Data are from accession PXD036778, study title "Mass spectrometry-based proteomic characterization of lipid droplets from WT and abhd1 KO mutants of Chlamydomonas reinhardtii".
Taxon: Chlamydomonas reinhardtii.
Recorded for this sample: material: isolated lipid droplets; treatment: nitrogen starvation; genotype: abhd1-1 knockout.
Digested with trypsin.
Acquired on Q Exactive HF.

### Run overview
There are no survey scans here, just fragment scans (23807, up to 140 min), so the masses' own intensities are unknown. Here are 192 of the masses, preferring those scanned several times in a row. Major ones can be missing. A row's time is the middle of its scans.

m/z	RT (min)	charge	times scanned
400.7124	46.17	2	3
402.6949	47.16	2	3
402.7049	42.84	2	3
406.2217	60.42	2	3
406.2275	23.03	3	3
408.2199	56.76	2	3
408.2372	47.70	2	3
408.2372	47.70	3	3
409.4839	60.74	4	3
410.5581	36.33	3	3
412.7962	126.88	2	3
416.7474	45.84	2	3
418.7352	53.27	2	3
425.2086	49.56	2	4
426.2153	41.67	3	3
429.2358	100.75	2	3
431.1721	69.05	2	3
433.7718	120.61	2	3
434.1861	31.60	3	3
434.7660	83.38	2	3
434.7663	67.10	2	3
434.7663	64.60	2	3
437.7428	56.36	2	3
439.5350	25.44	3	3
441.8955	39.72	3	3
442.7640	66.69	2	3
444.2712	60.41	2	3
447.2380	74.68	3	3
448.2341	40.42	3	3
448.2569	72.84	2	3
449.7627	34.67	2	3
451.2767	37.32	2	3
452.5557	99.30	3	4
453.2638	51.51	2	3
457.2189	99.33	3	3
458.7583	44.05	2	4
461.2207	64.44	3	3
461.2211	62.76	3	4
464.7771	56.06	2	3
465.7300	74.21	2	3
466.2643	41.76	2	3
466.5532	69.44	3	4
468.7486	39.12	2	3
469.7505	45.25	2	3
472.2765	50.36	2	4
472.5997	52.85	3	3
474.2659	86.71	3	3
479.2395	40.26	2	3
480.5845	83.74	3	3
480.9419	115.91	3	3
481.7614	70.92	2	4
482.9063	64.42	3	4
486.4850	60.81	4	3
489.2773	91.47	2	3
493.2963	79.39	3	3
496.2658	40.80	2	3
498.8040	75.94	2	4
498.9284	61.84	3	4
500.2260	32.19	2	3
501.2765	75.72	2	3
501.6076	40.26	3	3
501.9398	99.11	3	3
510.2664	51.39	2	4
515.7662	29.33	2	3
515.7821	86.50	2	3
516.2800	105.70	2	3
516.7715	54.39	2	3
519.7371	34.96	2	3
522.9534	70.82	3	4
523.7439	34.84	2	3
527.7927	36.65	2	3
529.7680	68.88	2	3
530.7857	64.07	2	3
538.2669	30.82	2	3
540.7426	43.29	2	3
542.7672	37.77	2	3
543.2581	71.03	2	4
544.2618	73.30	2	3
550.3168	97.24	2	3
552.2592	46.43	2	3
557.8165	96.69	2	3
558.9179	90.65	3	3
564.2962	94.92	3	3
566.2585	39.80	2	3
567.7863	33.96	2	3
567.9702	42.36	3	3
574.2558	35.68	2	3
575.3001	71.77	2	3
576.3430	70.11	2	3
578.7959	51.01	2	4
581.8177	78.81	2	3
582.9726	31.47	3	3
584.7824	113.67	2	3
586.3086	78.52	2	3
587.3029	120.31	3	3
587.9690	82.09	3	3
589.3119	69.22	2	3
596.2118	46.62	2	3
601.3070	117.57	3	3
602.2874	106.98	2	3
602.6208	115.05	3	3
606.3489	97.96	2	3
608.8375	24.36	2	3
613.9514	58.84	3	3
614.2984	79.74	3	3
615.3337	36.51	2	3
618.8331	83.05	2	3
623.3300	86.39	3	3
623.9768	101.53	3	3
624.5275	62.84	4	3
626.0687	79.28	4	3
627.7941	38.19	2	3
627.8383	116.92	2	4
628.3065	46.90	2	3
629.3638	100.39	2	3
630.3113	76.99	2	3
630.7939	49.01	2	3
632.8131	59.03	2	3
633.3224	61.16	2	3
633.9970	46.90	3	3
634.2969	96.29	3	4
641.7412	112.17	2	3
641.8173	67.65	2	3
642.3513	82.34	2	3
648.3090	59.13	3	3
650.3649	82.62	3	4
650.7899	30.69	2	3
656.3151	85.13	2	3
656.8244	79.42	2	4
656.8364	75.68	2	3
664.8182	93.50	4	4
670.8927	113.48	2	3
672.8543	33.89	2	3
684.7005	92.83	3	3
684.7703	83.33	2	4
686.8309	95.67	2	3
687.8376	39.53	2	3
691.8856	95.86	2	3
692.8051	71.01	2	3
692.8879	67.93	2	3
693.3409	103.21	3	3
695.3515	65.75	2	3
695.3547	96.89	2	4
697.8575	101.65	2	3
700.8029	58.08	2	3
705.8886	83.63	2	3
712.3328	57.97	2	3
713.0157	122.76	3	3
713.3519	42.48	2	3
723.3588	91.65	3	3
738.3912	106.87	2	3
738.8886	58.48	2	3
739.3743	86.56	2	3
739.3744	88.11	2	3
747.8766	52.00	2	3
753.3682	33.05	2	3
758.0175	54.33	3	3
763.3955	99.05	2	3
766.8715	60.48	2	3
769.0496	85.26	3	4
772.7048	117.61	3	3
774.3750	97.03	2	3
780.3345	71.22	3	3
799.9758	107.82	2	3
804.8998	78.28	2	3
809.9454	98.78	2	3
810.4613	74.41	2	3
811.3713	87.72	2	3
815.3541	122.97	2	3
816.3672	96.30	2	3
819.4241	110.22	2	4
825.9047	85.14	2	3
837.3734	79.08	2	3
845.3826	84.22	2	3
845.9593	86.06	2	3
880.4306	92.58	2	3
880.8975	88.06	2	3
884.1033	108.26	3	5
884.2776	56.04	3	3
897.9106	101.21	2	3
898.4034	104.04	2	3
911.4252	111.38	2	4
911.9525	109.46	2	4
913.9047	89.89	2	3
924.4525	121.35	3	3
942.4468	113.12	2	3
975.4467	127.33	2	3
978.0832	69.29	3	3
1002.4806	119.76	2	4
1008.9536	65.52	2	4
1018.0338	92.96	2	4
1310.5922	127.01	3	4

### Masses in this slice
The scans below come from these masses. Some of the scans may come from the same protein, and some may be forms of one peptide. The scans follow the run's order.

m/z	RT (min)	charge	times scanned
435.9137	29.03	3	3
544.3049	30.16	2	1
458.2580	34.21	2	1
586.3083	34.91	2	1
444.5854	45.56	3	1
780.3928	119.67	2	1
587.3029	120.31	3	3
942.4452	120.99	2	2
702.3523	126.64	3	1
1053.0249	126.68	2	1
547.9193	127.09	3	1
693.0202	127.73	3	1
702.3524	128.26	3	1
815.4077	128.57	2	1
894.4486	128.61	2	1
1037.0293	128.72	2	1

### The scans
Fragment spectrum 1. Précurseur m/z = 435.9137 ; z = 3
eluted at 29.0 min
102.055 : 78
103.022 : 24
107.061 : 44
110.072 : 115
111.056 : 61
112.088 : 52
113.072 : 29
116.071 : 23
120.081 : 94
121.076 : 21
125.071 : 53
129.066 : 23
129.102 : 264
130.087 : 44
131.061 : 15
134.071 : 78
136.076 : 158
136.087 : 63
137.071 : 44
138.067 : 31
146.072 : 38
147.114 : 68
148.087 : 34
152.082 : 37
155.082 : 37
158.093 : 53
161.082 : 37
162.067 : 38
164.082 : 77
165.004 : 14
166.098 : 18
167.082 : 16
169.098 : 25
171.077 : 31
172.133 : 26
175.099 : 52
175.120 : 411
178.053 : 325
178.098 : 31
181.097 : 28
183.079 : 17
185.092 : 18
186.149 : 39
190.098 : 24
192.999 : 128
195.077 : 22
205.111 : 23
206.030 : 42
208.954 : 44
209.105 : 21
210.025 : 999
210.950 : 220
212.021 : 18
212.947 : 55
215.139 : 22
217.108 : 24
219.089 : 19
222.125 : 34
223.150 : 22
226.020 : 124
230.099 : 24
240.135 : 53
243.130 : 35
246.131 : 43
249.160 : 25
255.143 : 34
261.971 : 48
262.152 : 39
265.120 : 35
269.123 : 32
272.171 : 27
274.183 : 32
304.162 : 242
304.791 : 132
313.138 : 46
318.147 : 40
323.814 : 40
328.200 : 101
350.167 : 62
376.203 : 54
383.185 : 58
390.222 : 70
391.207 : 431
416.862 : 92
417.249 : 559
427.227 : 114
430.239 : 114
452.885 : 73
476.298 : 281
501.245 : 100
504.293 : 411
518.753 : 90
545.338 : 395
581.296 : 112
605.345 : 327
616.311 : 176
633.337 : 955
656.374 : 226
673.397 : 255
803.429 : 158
Annotated peaks: 633.337 is b5, 417.249 is y3, 391.207 is b3, 504.293 is b4, 175.120 is y1, 545.338 is y4, 605.345 is a5, 476.298 is a4, 673.397 is y5, 304.162 is y2, 656.374 is y5-NH3, 616.311 is b5-NH3, 136.076 is Imm-Y, 430.239 is prec-NH3+++, 328.200 is y5-H2O++, 102.055 is Imm-E, 158.093 is y1-NH3, 112.088 is Imm-R-NH3
Peptide candidates: {"RAYLEQKLER": "confident"}
From: Betaine lipid synthase (BTA1, Q6DN05)

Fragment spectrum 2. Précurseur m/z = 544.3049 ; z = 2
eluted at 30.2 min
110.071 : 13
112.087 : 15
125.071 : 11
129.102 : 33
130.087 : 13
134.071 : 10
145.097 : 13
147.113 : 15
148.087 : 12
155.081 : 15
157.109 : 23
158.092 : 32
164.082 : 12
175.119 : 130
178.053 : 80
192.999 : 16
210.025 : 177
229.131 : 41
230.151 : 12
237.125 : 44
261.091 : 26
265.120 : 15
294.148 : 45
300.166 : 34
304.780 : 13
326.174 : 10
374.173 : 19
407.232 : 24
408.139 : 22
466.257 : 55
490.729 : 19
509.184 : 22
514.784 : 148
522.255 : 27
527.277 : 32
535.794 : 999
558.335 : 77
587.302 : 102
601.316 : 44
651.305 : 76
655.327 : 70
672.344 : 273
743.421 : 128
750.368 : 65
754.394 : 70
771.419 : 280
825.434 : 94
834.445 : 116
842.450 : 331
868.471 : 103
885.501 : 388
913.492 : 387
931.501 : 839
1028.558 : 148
Annotated peaks: 535.794 is prec-NH3++, 931.501 is y9, 885.501 is a9, 913.492 is b9, 842.450 is b8, 771.419 is b7, 672.344 is b6, 175.119 is y1, 743.421 is a7, 834.445 is y8, 825.434 is b8-NH3, 558.335 is y6, 655.327 is b6-NH3, 754.394 is b7-NH3, 466.257 is y9++, 601.316 is b5, 229.131 is y2-NH3, 300.166 is y3-NH3, 158.092 is y1-NH3, 261.091 is internal-PM[+31.9898], 157.109 is y1-H2O, 374.173 is internal-PM[+31.9898]L, 112.087 is Imm-R-NH3
Peptide candidates: {"RPM[+31.9898]LAAVAAR": "probable"}
From: Betaine lipid synthase (BTA1, Q6DN05)

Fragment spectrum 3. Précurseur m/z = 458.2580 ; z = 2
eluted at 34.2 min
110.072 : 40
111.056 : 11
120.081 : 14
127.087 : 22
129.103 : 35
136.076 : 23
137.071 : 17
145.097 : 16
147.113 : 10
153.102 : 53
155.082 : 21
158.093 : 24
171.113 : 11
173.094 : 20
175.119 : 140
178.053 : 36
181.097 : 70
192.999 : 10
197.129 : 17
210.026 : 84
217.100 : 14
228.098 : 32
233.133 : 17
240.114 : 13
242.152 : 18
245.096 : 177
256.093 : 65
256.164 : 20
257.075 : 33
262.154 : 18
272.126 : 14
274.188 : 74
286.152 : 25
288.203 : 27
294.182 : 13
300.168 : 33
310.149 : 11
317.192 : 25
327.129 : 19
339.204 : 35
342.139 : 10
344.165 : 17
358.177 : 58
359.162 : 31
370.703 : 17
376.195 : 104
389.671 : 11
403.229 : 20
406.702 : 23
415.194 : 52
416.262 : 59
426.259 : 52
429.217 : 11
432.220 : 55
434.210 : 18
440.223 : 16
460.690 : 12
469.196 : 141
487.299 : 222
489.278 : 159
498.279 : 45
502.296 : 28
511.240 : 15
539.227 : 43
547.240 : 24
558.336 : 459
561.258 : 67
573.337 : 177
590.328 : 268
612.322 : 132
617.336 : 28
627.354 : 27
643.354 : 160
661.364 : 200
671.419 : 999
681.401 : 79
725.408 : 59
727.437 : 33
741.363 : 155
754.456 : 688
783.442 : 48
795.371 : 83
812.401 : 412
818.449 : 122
Relative to scan 2, the neutral mass is about 172.09 Da lighter. Shared peaks include that scan's y1 and y6. Shifted by that mass: that scan's b5 to 429.217 (b4 here).
Annotated peaks: 671.419 is y7, 754.456 is y8-CH4SO, 558.336 is y6, 487.299 is y5, 245.096 is b2, 175.119 is y1, 818.449 is y8, 181.097 is b2-CH4SO, 416.262 is y4, 358.177 is b3, 426.259 is prec-CH4SO++, 300.168 is y3-NH3, 317.192 is y3, 158.093 is y1-NH3, 256.164 is internal-LAA, 242.152 is internal-AAV, 217.100 is a2, 294.182 is b3-CH4SO, 429.217 is b4
Peptide candidates: {"PM[+15.9949]LAAVAAR": "confident"}
From: Betaine lipid synthase (BTA1, Q6DN05)

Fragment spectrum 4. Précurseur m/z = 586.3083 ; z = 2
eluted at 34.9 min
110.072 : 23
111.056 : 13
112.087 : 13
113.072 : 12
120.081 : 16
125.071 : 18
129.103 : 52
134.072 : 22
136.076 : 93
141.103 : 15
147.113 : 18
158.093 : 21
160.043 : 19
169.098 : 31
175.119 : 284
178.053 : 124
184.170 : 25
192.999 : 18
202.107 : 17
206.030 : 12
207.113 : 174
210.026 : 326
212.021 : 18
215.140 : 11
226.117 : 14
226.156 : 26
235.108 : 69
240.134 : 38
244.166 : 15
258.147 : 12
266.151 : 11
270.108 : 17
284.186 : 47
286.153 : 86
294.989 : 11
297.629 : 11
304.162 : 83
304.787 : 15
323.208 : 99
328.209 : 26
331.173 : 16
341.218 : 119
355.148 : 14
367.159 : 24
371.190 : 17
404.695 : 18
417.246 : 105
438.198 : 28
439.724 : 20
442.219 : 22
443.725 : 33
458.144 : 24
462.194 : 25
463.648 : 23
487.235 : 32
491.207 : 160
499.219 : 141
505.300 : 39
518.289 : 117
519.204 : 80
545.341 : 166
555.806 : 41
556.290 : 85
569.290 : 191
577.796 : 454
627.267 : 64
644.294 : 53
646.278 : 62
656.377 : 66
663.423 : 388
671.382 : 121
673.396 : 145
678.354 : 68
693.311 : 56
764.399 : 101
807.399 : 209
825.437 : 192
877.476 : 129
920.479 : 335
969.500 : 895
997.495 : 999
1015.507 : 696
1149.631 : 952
Compared with scan 1, the neutral mass is about 134.12 Da lighter. Recurring here: scan 1's y1, y2, y3, y4 and y5. Shifted by that mass: that scan's b5 to 499.219 (b4 here).
Annotated peaks: 997.495 is b8, 969.500 is a8, 577.796 is prec-NH3++, 920.479 is y7-NH3, 175.119 is y1, 807.399 is y6-NH3, 207.113 is a2, 545.341 is y4, 673.396 is y5, 499.219 is b4, 417.246 is y3, 136.076 is Imm-Y, 286.153 is y2-H2O, 304.162 is y2, 235.108 is b2, 656.377 is y5-NH3, 158.093 is y1-NH3, 112.087 is Imm-R-NH3
Peptide candidates: {"AYLEQKLER and a sodium ion in place of a proton (+21.982 Da), position not fixed by the fragments": "probable"}
From: Betaine lipid synthase (BTA1, Q6DN05)

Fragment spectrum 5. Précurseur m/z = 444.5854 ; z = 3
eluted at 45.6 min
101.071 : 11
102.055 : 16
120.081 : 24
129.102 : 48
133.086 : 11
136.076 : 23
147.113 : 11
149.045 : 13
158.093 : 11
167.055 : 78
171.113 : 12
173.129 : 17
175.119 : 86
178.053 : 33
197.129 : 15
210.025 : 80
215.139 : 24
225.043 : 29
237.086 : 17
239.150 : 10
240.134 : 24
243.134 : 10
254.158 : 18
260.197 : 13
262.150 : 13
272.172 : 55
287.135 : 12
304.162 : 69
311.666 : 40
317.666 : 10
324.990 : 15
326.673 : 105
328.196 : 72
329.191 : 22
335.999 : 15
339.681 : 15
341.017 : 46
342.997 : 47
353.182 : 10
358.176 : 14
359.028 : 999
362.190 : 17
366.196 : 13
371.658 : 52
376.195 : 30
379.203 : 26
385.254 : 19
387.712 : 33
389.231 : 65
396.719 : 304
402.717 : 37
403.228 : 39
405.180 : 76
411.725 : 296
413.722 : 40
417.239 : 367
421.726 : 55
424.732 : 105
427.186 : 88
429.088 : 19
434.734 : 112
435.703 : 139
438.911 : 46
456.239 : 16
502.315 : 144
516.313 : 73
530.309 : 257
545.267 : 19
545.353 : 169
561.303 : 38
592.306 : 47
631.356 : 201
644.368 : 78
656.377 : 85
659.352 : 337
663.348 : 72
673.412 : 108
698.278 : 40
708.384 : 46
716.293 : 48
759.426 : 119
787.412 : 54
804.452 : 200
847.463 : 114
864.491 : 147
Against scan 1, the neutral mass is about 26.02 Da heavier. The peaks in common include that scan's y1 and y2. Shifted by that mass: that scan's b4 to 530.309, b5 to 659.352.
Annotated peaks: 659.352 is b5, 530.309 is b4, 631.356 is a5, 502.315 is a4, 175.119 is y1, 656.377 is y5-NH3, 328.196 is y5-H2O++, 304.162 is y2, 389.231 is a3, 787.412 is b6, 438.911 is prec-NH3+++, 136.076 is Imm-Y, 254.158 is b2, 102.055 is Imm-E, 287.135 is y2-NH3, 101.071 is Imm-Q, 158.093 is y1-NH3
Peptide candidates: {"[+26.0157]-RAYLEQKLER": "likely"}
From: Betaine lipid synthase (BTA1, Q6DN05), if the peptide is right

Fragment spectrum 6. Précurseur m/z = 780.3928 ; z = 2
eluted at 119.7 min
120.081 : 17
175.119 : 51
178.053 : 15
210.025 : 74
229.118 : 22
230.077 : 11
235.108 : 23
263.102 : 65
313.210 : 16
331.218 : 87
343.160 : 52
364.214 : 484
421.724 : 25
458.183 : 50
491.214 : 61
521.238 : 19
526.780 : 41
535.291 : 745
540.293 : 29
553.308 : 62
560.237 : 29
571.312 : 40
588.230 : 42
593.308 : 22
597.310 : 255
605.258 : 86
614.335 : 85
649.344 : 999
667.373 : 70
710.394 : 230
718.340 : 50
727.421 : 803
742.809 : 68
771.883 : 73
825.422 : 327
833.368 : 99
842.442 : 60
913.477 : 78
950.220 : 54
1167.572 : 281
Annotated peaks: 649.344 is y11++, 727.421 is y6, 535.291 is y9++, 364.214 is y6++, 825.422 is y7-NH3, 1167.572 is y10-NH3, 597.310 is y5-NH3, 710.394 is y6-NH3, 833.368 is b7, 331.218 is y2, 605.258 is b5, 614.335 is y5, 771.883 is prec-NH3++, 263.102 is b2, 491.214 is b4, 842.442 is y7, 343.160 is internal-IDN, 175.119 is y1, 718.340 is b6, 588.230 is b5-NH3, 526.780 is y9-NH3++, 540.293 is y4-NH3, 421.724 is y7++, 235.108 is a2, 229.118 is internal-DI, 120.081 is Imm-F, 313.210 is y2-H2O, 230.077 is internal-DN
Peptide candidates: {"FDIDNIDIGPERR": "confident"}
From: Betaine lipid synthase (BTA1, Q6DN05)

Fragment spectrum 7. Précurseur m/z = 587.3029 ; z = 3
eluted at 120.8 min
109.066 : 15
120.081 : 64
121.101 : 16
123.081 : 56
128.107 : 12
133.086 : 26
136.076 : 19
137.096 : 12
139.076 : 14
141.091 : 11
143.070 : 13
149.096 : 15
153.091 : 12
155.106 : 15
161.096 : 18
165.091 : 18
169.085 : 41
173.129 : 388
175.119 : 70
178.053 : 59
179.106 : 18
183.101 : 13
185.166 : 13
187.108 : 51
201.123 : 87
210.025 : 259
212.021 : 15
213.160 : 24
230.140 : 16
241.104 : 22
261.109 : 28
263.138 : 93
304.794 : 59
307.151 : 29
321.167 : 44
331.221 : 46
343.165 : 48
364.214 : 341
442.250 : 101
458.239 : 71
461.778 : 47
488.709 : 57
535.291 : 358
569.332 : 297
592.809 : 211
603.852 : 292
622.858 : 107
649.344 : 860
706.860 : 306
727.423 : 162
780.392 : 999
Relative to scan 6, this peptide measures about 200.12 Da heavier. The peaks in common include scan 6's y1, y2, y6, y6++, y9++ and y11++.
Annotated peaks: 780.392 is y13++, 649.344 is y11++, 173.129 is a2, 535.291 is y9++, 364.214 is y6++, 706.860 is y12++, 592.809 is y10++, 727.423 is y6, 442.250 is y3-H2O, 201.123 is b2, 175.119 is y1, 120.081 is Imm-F, 331.221 is y2
Peptide candidates: {"SIFDIDNIDIGPERR": "confident"}
From: Betaine lipid synthase (BTA1, Q6DN05)

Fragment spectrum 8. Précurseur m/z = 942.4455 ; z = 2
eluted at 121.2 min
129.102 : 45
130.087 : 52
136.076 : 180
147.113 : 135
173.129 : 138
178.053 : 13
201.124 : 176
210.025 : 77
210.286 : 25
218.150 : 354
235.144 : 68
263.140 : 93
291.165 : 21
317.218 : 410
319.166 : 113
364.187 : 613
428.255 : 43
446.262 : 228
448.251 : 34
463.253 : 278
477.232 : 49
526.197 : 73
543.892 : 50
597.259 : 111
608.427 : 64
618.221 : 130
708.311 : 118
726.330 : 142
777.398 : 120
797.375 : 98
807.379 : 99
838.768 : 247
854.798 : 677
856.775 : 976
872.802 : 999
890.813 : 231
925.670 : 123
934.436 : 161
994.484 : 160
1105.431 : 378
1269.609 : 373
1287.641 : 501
Annotated peaks: 364.187 is b3, 1287.641 is b11, 317.218 is y3, 218.150 is y2, 463.253 is b4, 446.262 is y4, 136.076 is Imm-Y, 201.124 is b2, 934.436 is y8, 173.129 is a2, 147.113 is y1, 597.259 is y5, 797.375 is y7, 263.140 is internal-YV, 235.144 is internal-YV-CO, 130.087 is y1-NH3, 477.232 is internal-YVVD, 129.102 is y1-H2O, 428.255 is y4-H2O
Peptide candidates: {"SIYVVDLC[+57.0215]HSLC[+47.9847]EVAK": "probable"}
From: Betaine lipid synthase (BTA1, Q6DN05)

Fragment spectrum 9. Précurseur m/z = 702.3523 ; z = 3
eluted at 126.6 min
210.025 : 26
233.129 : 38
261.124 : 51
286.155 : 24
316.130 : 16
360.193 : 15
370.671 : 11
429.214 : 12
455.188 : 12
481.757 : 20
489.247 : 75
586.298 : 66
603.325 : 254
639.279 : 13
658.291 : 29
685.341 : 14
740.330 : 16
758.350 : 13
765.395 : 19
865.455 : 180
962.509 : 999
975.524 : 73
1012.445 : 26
Annotated peaks: 962.509 is y7, 603.325 is y4, 865.455 is y6, 489.247 is y3-NH3, 586.298 is y4-NH3, 261.124 is internal-PY, 233.129 is internal-PY-CO, 1012.445 is b9-H2O, 286.155 is b2, 481.757 is y7++, 316.130 is internal-WE, 740.330 is b6-H2O, 360.193 is internal-PYV, 758.350 is b6, 429.214 is internal-PW[+31.9898]L
Peptide candidates: {"VWEQNTQGSIPYVPW[+31.9898]LR": "unlikely"}
From: Betaine lipid synthase (BTA1, Q6DN05), if the peptide is right

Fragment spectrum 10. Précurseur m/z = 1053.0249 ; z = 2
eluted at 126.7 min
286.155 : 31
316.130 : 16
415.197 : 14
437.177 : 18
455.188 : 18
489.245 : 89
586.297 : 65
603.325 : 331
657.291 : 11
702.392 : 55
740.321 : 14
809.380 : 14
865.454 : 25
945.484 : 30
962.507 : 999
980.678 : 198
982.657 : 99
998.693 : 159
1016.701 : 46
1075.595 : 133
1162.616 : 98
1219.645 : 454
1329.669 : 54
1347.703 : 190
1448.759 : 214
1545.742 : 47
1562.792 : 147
Annotated peaks: 962.507 is y7, 1219.645 is y10, 603.325 is y4, 1448.759 is y12, 1347.703 is y11, 1562.792 is y13, 1075.595 is y8, 1162.616 is y9, 489.245 is y3-NH3, 586.297 is y4-NH3, 702.392 is y5, 286.155 is b2, 945.484 is y7-NH3, 865.454 is y6, 316.130 is internal-WE, 415.197 is b3
Peptide candidates: {"VWEQNTQGSIPYVPW[+31.9898]LR": "probable"}
From: Betaine lipid synthase (BTA1, Q6DN05)

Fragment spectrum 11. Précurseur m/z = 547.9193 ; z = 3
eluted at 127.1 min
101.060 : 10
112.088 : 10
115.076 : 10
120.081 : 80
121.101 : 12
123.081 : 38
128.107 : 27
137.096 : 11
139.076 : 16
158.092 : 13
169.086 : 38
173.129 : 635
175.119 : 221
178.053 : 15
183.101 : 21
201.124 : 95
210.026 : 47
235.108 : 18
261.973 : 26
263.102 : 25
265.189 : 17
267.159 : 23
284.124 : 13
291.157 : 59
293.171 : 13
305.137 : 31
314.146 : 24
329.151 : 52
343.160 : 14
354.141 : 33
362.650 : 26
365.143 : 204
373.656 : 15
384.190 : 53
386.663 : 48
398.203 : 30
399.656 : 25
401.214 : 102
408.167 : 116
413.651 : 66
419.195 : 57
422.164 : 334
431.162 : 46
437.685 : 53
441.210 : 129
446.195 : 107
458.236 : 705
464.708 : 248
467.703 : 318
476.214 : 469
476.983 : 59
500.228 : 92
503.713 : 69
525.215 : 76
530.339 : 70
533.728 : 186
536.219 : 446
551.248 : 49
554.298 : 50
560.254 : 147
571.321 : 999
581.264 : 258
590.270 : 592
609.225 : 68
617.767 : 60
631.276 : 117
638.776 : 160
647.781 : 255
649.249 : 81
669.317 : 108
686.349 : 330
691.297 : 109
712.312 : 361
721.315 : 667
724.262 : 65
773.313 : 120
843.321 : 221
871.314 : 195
Relative to scan 7, the neutral mass is about 118.15 Da lighter. Shared peaks include that scan's b2 and y1. Moved by the same mass, divided by the ion's charge: that scan's y10++ to 533.728 (y9++ here), y11++ to 590.270 (y10++ here), y12++ to 647.781 (y11++ here), y13++ to 721.315 (y12++ here).
Annotated peaks: 571.321 is y5, 458.236 is y4, 721.315 is y12++, 173.129 is a2, 590.270 is y10++, 712.312 is y12-H2O++, 686.349 is y6, 581.264 is y10-H2O++, 647.781 is y11++, 175.119 is y1, 843.321 is b7, 533.728 is y9++, 638.776 is y11-H2O++, 441.210 is y4-NH3, 669.317 is y6-NH3, 401.214 is y3, 201.124 is b2, 120.081 is Imm-F, 525.215 is y9-NH3++, 384.190 is y3-NH3, 554.298 is y5-NH3, 263.102 is internal-FD, 235.108 is internal-FD-CO, 343.160 is internal-NID, 284.124 is internal-GPE, 158.092 is y1-NH3, 112.088 is Imm-R-NH3
Peptide candidates: {"SIFDIDNIDIGPER with a calcium ion in place of two protons (+37.947 Da) (unlocalised)": "probable"}
From: Betaine lipid synthase (BTA1, Q6DN05)

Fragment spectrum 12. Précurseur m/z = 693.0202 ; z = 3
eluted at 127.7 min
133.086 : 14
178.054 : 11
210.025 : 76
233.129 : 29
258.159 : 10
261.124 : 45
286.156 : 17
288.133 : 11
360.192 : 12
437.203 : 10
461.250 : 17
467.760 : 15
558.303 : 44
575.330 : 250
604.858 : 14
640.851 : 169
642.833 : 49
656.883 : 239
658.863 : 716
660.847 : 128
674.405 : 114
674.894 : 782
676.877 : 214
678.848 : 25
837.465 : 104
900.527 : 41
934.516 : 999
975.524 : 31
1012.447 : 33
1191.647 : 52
Annotated peaks: 934.516 is y7, 575.330 is y4, 674.405 is y5, 837.465 is y6, 1191.647 is y10, 558.303 is y4-NH3, 1012.447 is b9-H2O, 461.250 is y3-NH3, 286.156 is b2, 467.760 is y7++, 360.192 is internal-PYV, 258.159 is a2
Peptide candidates: {"VWEQNTQGSIPYVPW[+3.9949]LR": "possible"}
From: Betaine lipid synthase (BTA1, Q6DN05), if the peptide is right

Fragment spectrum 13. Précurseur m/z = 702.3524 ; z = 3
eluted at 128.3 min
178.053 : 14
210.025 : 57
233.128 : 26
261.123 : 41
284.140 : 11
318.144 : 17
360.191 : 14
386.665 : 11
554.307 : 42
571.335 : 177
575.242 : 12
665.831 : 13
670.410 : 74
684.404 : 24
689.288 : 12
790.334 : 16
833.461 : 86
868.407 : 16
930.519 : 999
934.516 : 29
Annotated peaks: 930.519 is y7, 571.335 is y4, 833.461 is y6, 670.410 is y5, 554.307 is y4-NH3, 261.123 is internal-PY, 233.128 is internal-PY-CO, 318.144 is b2, 790.334 is b6, 360.191 is internal-PYV, 689.288 is b5, 575.242 is b4, 284.140 is internal-PW
Peptide candidates: {"VW[+31.9898]EQNTQGSIPYVPWLR": "probable"}
From: Betaine lipid synthase (BTA1, Q6DN05)

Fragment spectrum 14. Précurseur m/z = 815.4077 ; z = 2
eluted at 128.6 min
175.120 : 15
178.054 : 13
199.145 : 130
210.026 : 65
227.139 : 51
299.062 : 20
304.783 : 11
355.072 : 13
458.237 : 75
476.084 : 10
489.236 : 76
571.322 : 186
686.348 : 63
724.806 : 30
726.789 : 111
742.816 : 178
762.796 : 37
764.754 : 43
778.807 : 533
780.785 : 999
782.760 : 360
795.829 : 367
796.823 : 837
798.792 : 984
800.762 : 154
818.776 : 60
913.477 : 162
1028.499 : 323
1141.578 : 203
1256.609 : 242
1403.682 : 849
Against scan 11, the neutral mass is about 11.94 Da lighter. Shared peaks include scan 11's y1, y4, y5 and y6.
Annotated peaks: 1403.682 is y12, 1028.499 is y9, 1256.609 is y11, 1141.578 is y10, 571.322 is y5, 913.477 is y8, 199.145 is a2, 489.236 is b4, 458.237 is y4, 686.348 is y6, 227.139 is b2, 175.120 is y1
Peptide candidates: {"[+26.0157]-SIFDIDNIDIGPER": "possible"}
From: Betaine lipid synthase (BTA1, Q6DN05), if the peptide is right

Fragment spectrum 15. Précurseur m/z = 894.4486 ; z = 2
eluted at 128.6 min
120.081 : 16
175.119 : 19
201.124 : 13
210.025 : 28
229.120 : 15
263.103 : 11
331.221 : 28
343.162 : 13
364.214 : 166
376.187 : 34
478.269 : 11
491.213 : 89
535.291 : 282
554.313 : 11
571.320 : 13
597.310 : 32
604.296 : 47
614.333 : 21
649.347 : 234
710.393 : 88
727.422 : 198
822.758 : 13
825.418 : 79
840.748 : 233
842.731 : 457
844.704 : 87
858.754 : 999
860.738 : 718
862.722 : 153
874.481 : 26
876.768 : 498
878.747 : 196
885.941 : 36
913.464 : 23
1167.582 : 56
Relative to scan 7, the neutral mass is about 28.00 Da heavier. Recurring here: that scan's y1, y2, y6, y9++ and y11++. Shifted by that mass: that scan's b2 to 229.120.
Annotated peaks: 535.291 is y9++, 649.347 is y11++, 727.422 is y6, 491.213 is b4, 710.393 is y6-NH3, 825.418 is y7-NH3, 1167.582 is y10-NH3, 604.296 is b5, 885.941 is prec-NH3++, 376.187 is b3, 597.310 is y5-NH3, 331.221 is y2, 614.333 is y5, 175.119 is y1, 120.081 is Imm-F, 229.120 is b2, 343.162 is internal-IDN, 201.124 is a2, 478.269 is y8++
Peptide candidates: {"[+27.9949]-SIFDIDNIDIGPERR": "likely", "S[+27.9949]IFDIDNIDIGPERR": "unlikely"}
From: Betaine lipid synthase (BTA1, Q6DN05)

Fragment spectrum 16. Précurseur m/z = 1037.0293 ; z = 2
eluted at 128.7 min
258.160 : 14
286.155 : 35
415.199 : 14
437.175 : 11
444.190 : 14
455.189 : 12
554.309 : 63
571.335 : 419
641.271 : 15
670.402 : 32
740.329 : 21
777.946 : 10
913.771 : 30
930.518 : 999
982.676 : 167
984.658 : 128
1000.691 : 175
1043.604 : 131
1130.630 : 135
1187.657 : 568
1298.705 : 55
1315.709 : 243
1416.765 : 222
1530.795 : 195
Relative to scan 10, the neutral mass is about 31.99 Da lighter. The peaks in common include scan 10's b2 and b3. Shifted by that mass: that scan's y4 to 571.335, y5 to 670.402, y7 to 930.518, y8 to 1043.604, y9 to 1130.630.
Annotated peaks: 930.518 is y7, 1187.657 is y10, 571.335 is y4, 1315.709 is y11, 1416.765 is y12, 1530.795 is y13, 1130.630 is y9, 1043.604 is y8, 554.309 is y4-NH3, 286.155 is b2, 670.402 is y5, 740.329 is b6-H2O, 444.190 is internal-WEQ, 415.199 is b3, 258.160 is a2
Peptide candidates: {"VWEQNTQGSIPYVPWLR": "confident"}
From: Betaine lipid synthase (BTA1, Q6DN05)

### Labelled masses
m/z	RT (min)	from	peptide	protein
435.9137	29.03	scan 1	RAYLEQKLER	BTA1
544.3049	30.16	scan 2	RPM[+31.9898]LAAVAAR	BTA1
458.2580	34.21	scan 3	PM[+15.9949]LAAVAAR	BTA1
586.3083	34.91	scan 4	AYLEQKLER with a sodium ion in place of a proton (+21.982 Da); the site is not settled	BTA1
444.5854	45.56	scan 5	[+26.0157]-RAYLEQKLER (uncertain)	BTA1, if the peptide is right
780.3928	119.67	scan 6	FDIDNIDIGPERR	BTA1
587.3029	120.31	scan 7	SIFDIDNIDIGPERR	BTA1
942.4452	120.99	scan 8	SIYVVDLC[+57.0215]HSLC[+47.9847]EVAK	BTA1
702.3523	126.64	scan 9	VWEQNTQGSIPYVPW[+31.9898]LR (only a guess)	BTA1, if the peptide is right
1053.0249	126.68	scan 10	VWEQNTQGSIPYVPW[+31.9898]LR	BTA1
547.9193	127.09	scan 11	SIFDIDNIDIGPER and a calcium ion in place of two protons (+37.947 Da), position not fixed by the fragments	BTA1
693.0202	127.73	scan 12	VWEQNTQGSIPYVPW[+3.9949]LR (only a guess)	BTA1, if the peptide is right
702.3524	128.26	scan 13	VW[+31.9898]EQNTQGSIPYVPWLR	BTA1
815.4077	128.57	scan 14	[+26.0157]-SIFDIDNIDIGPER (uncertain)	BTA1, if the peptide is right
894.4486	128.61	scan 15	[+27.9949]-SIFDIDNIDIGPERR (site uncertain)	BTA1
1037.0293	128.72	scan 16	VWEQNTQGSIPYVPWLR	BTA1

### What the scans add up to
- Scans 1, 2, 3, 4, 6, 7, 8, 10, 11, 13, 15 and 16: 9 peptides of Betaine lipid synthase (BTA1, Q6DN05). These scans cover residues 74-83, 117-132 and 220-260 of its 666 residues. Scans 5, 9, 12 and 14 may belong here too.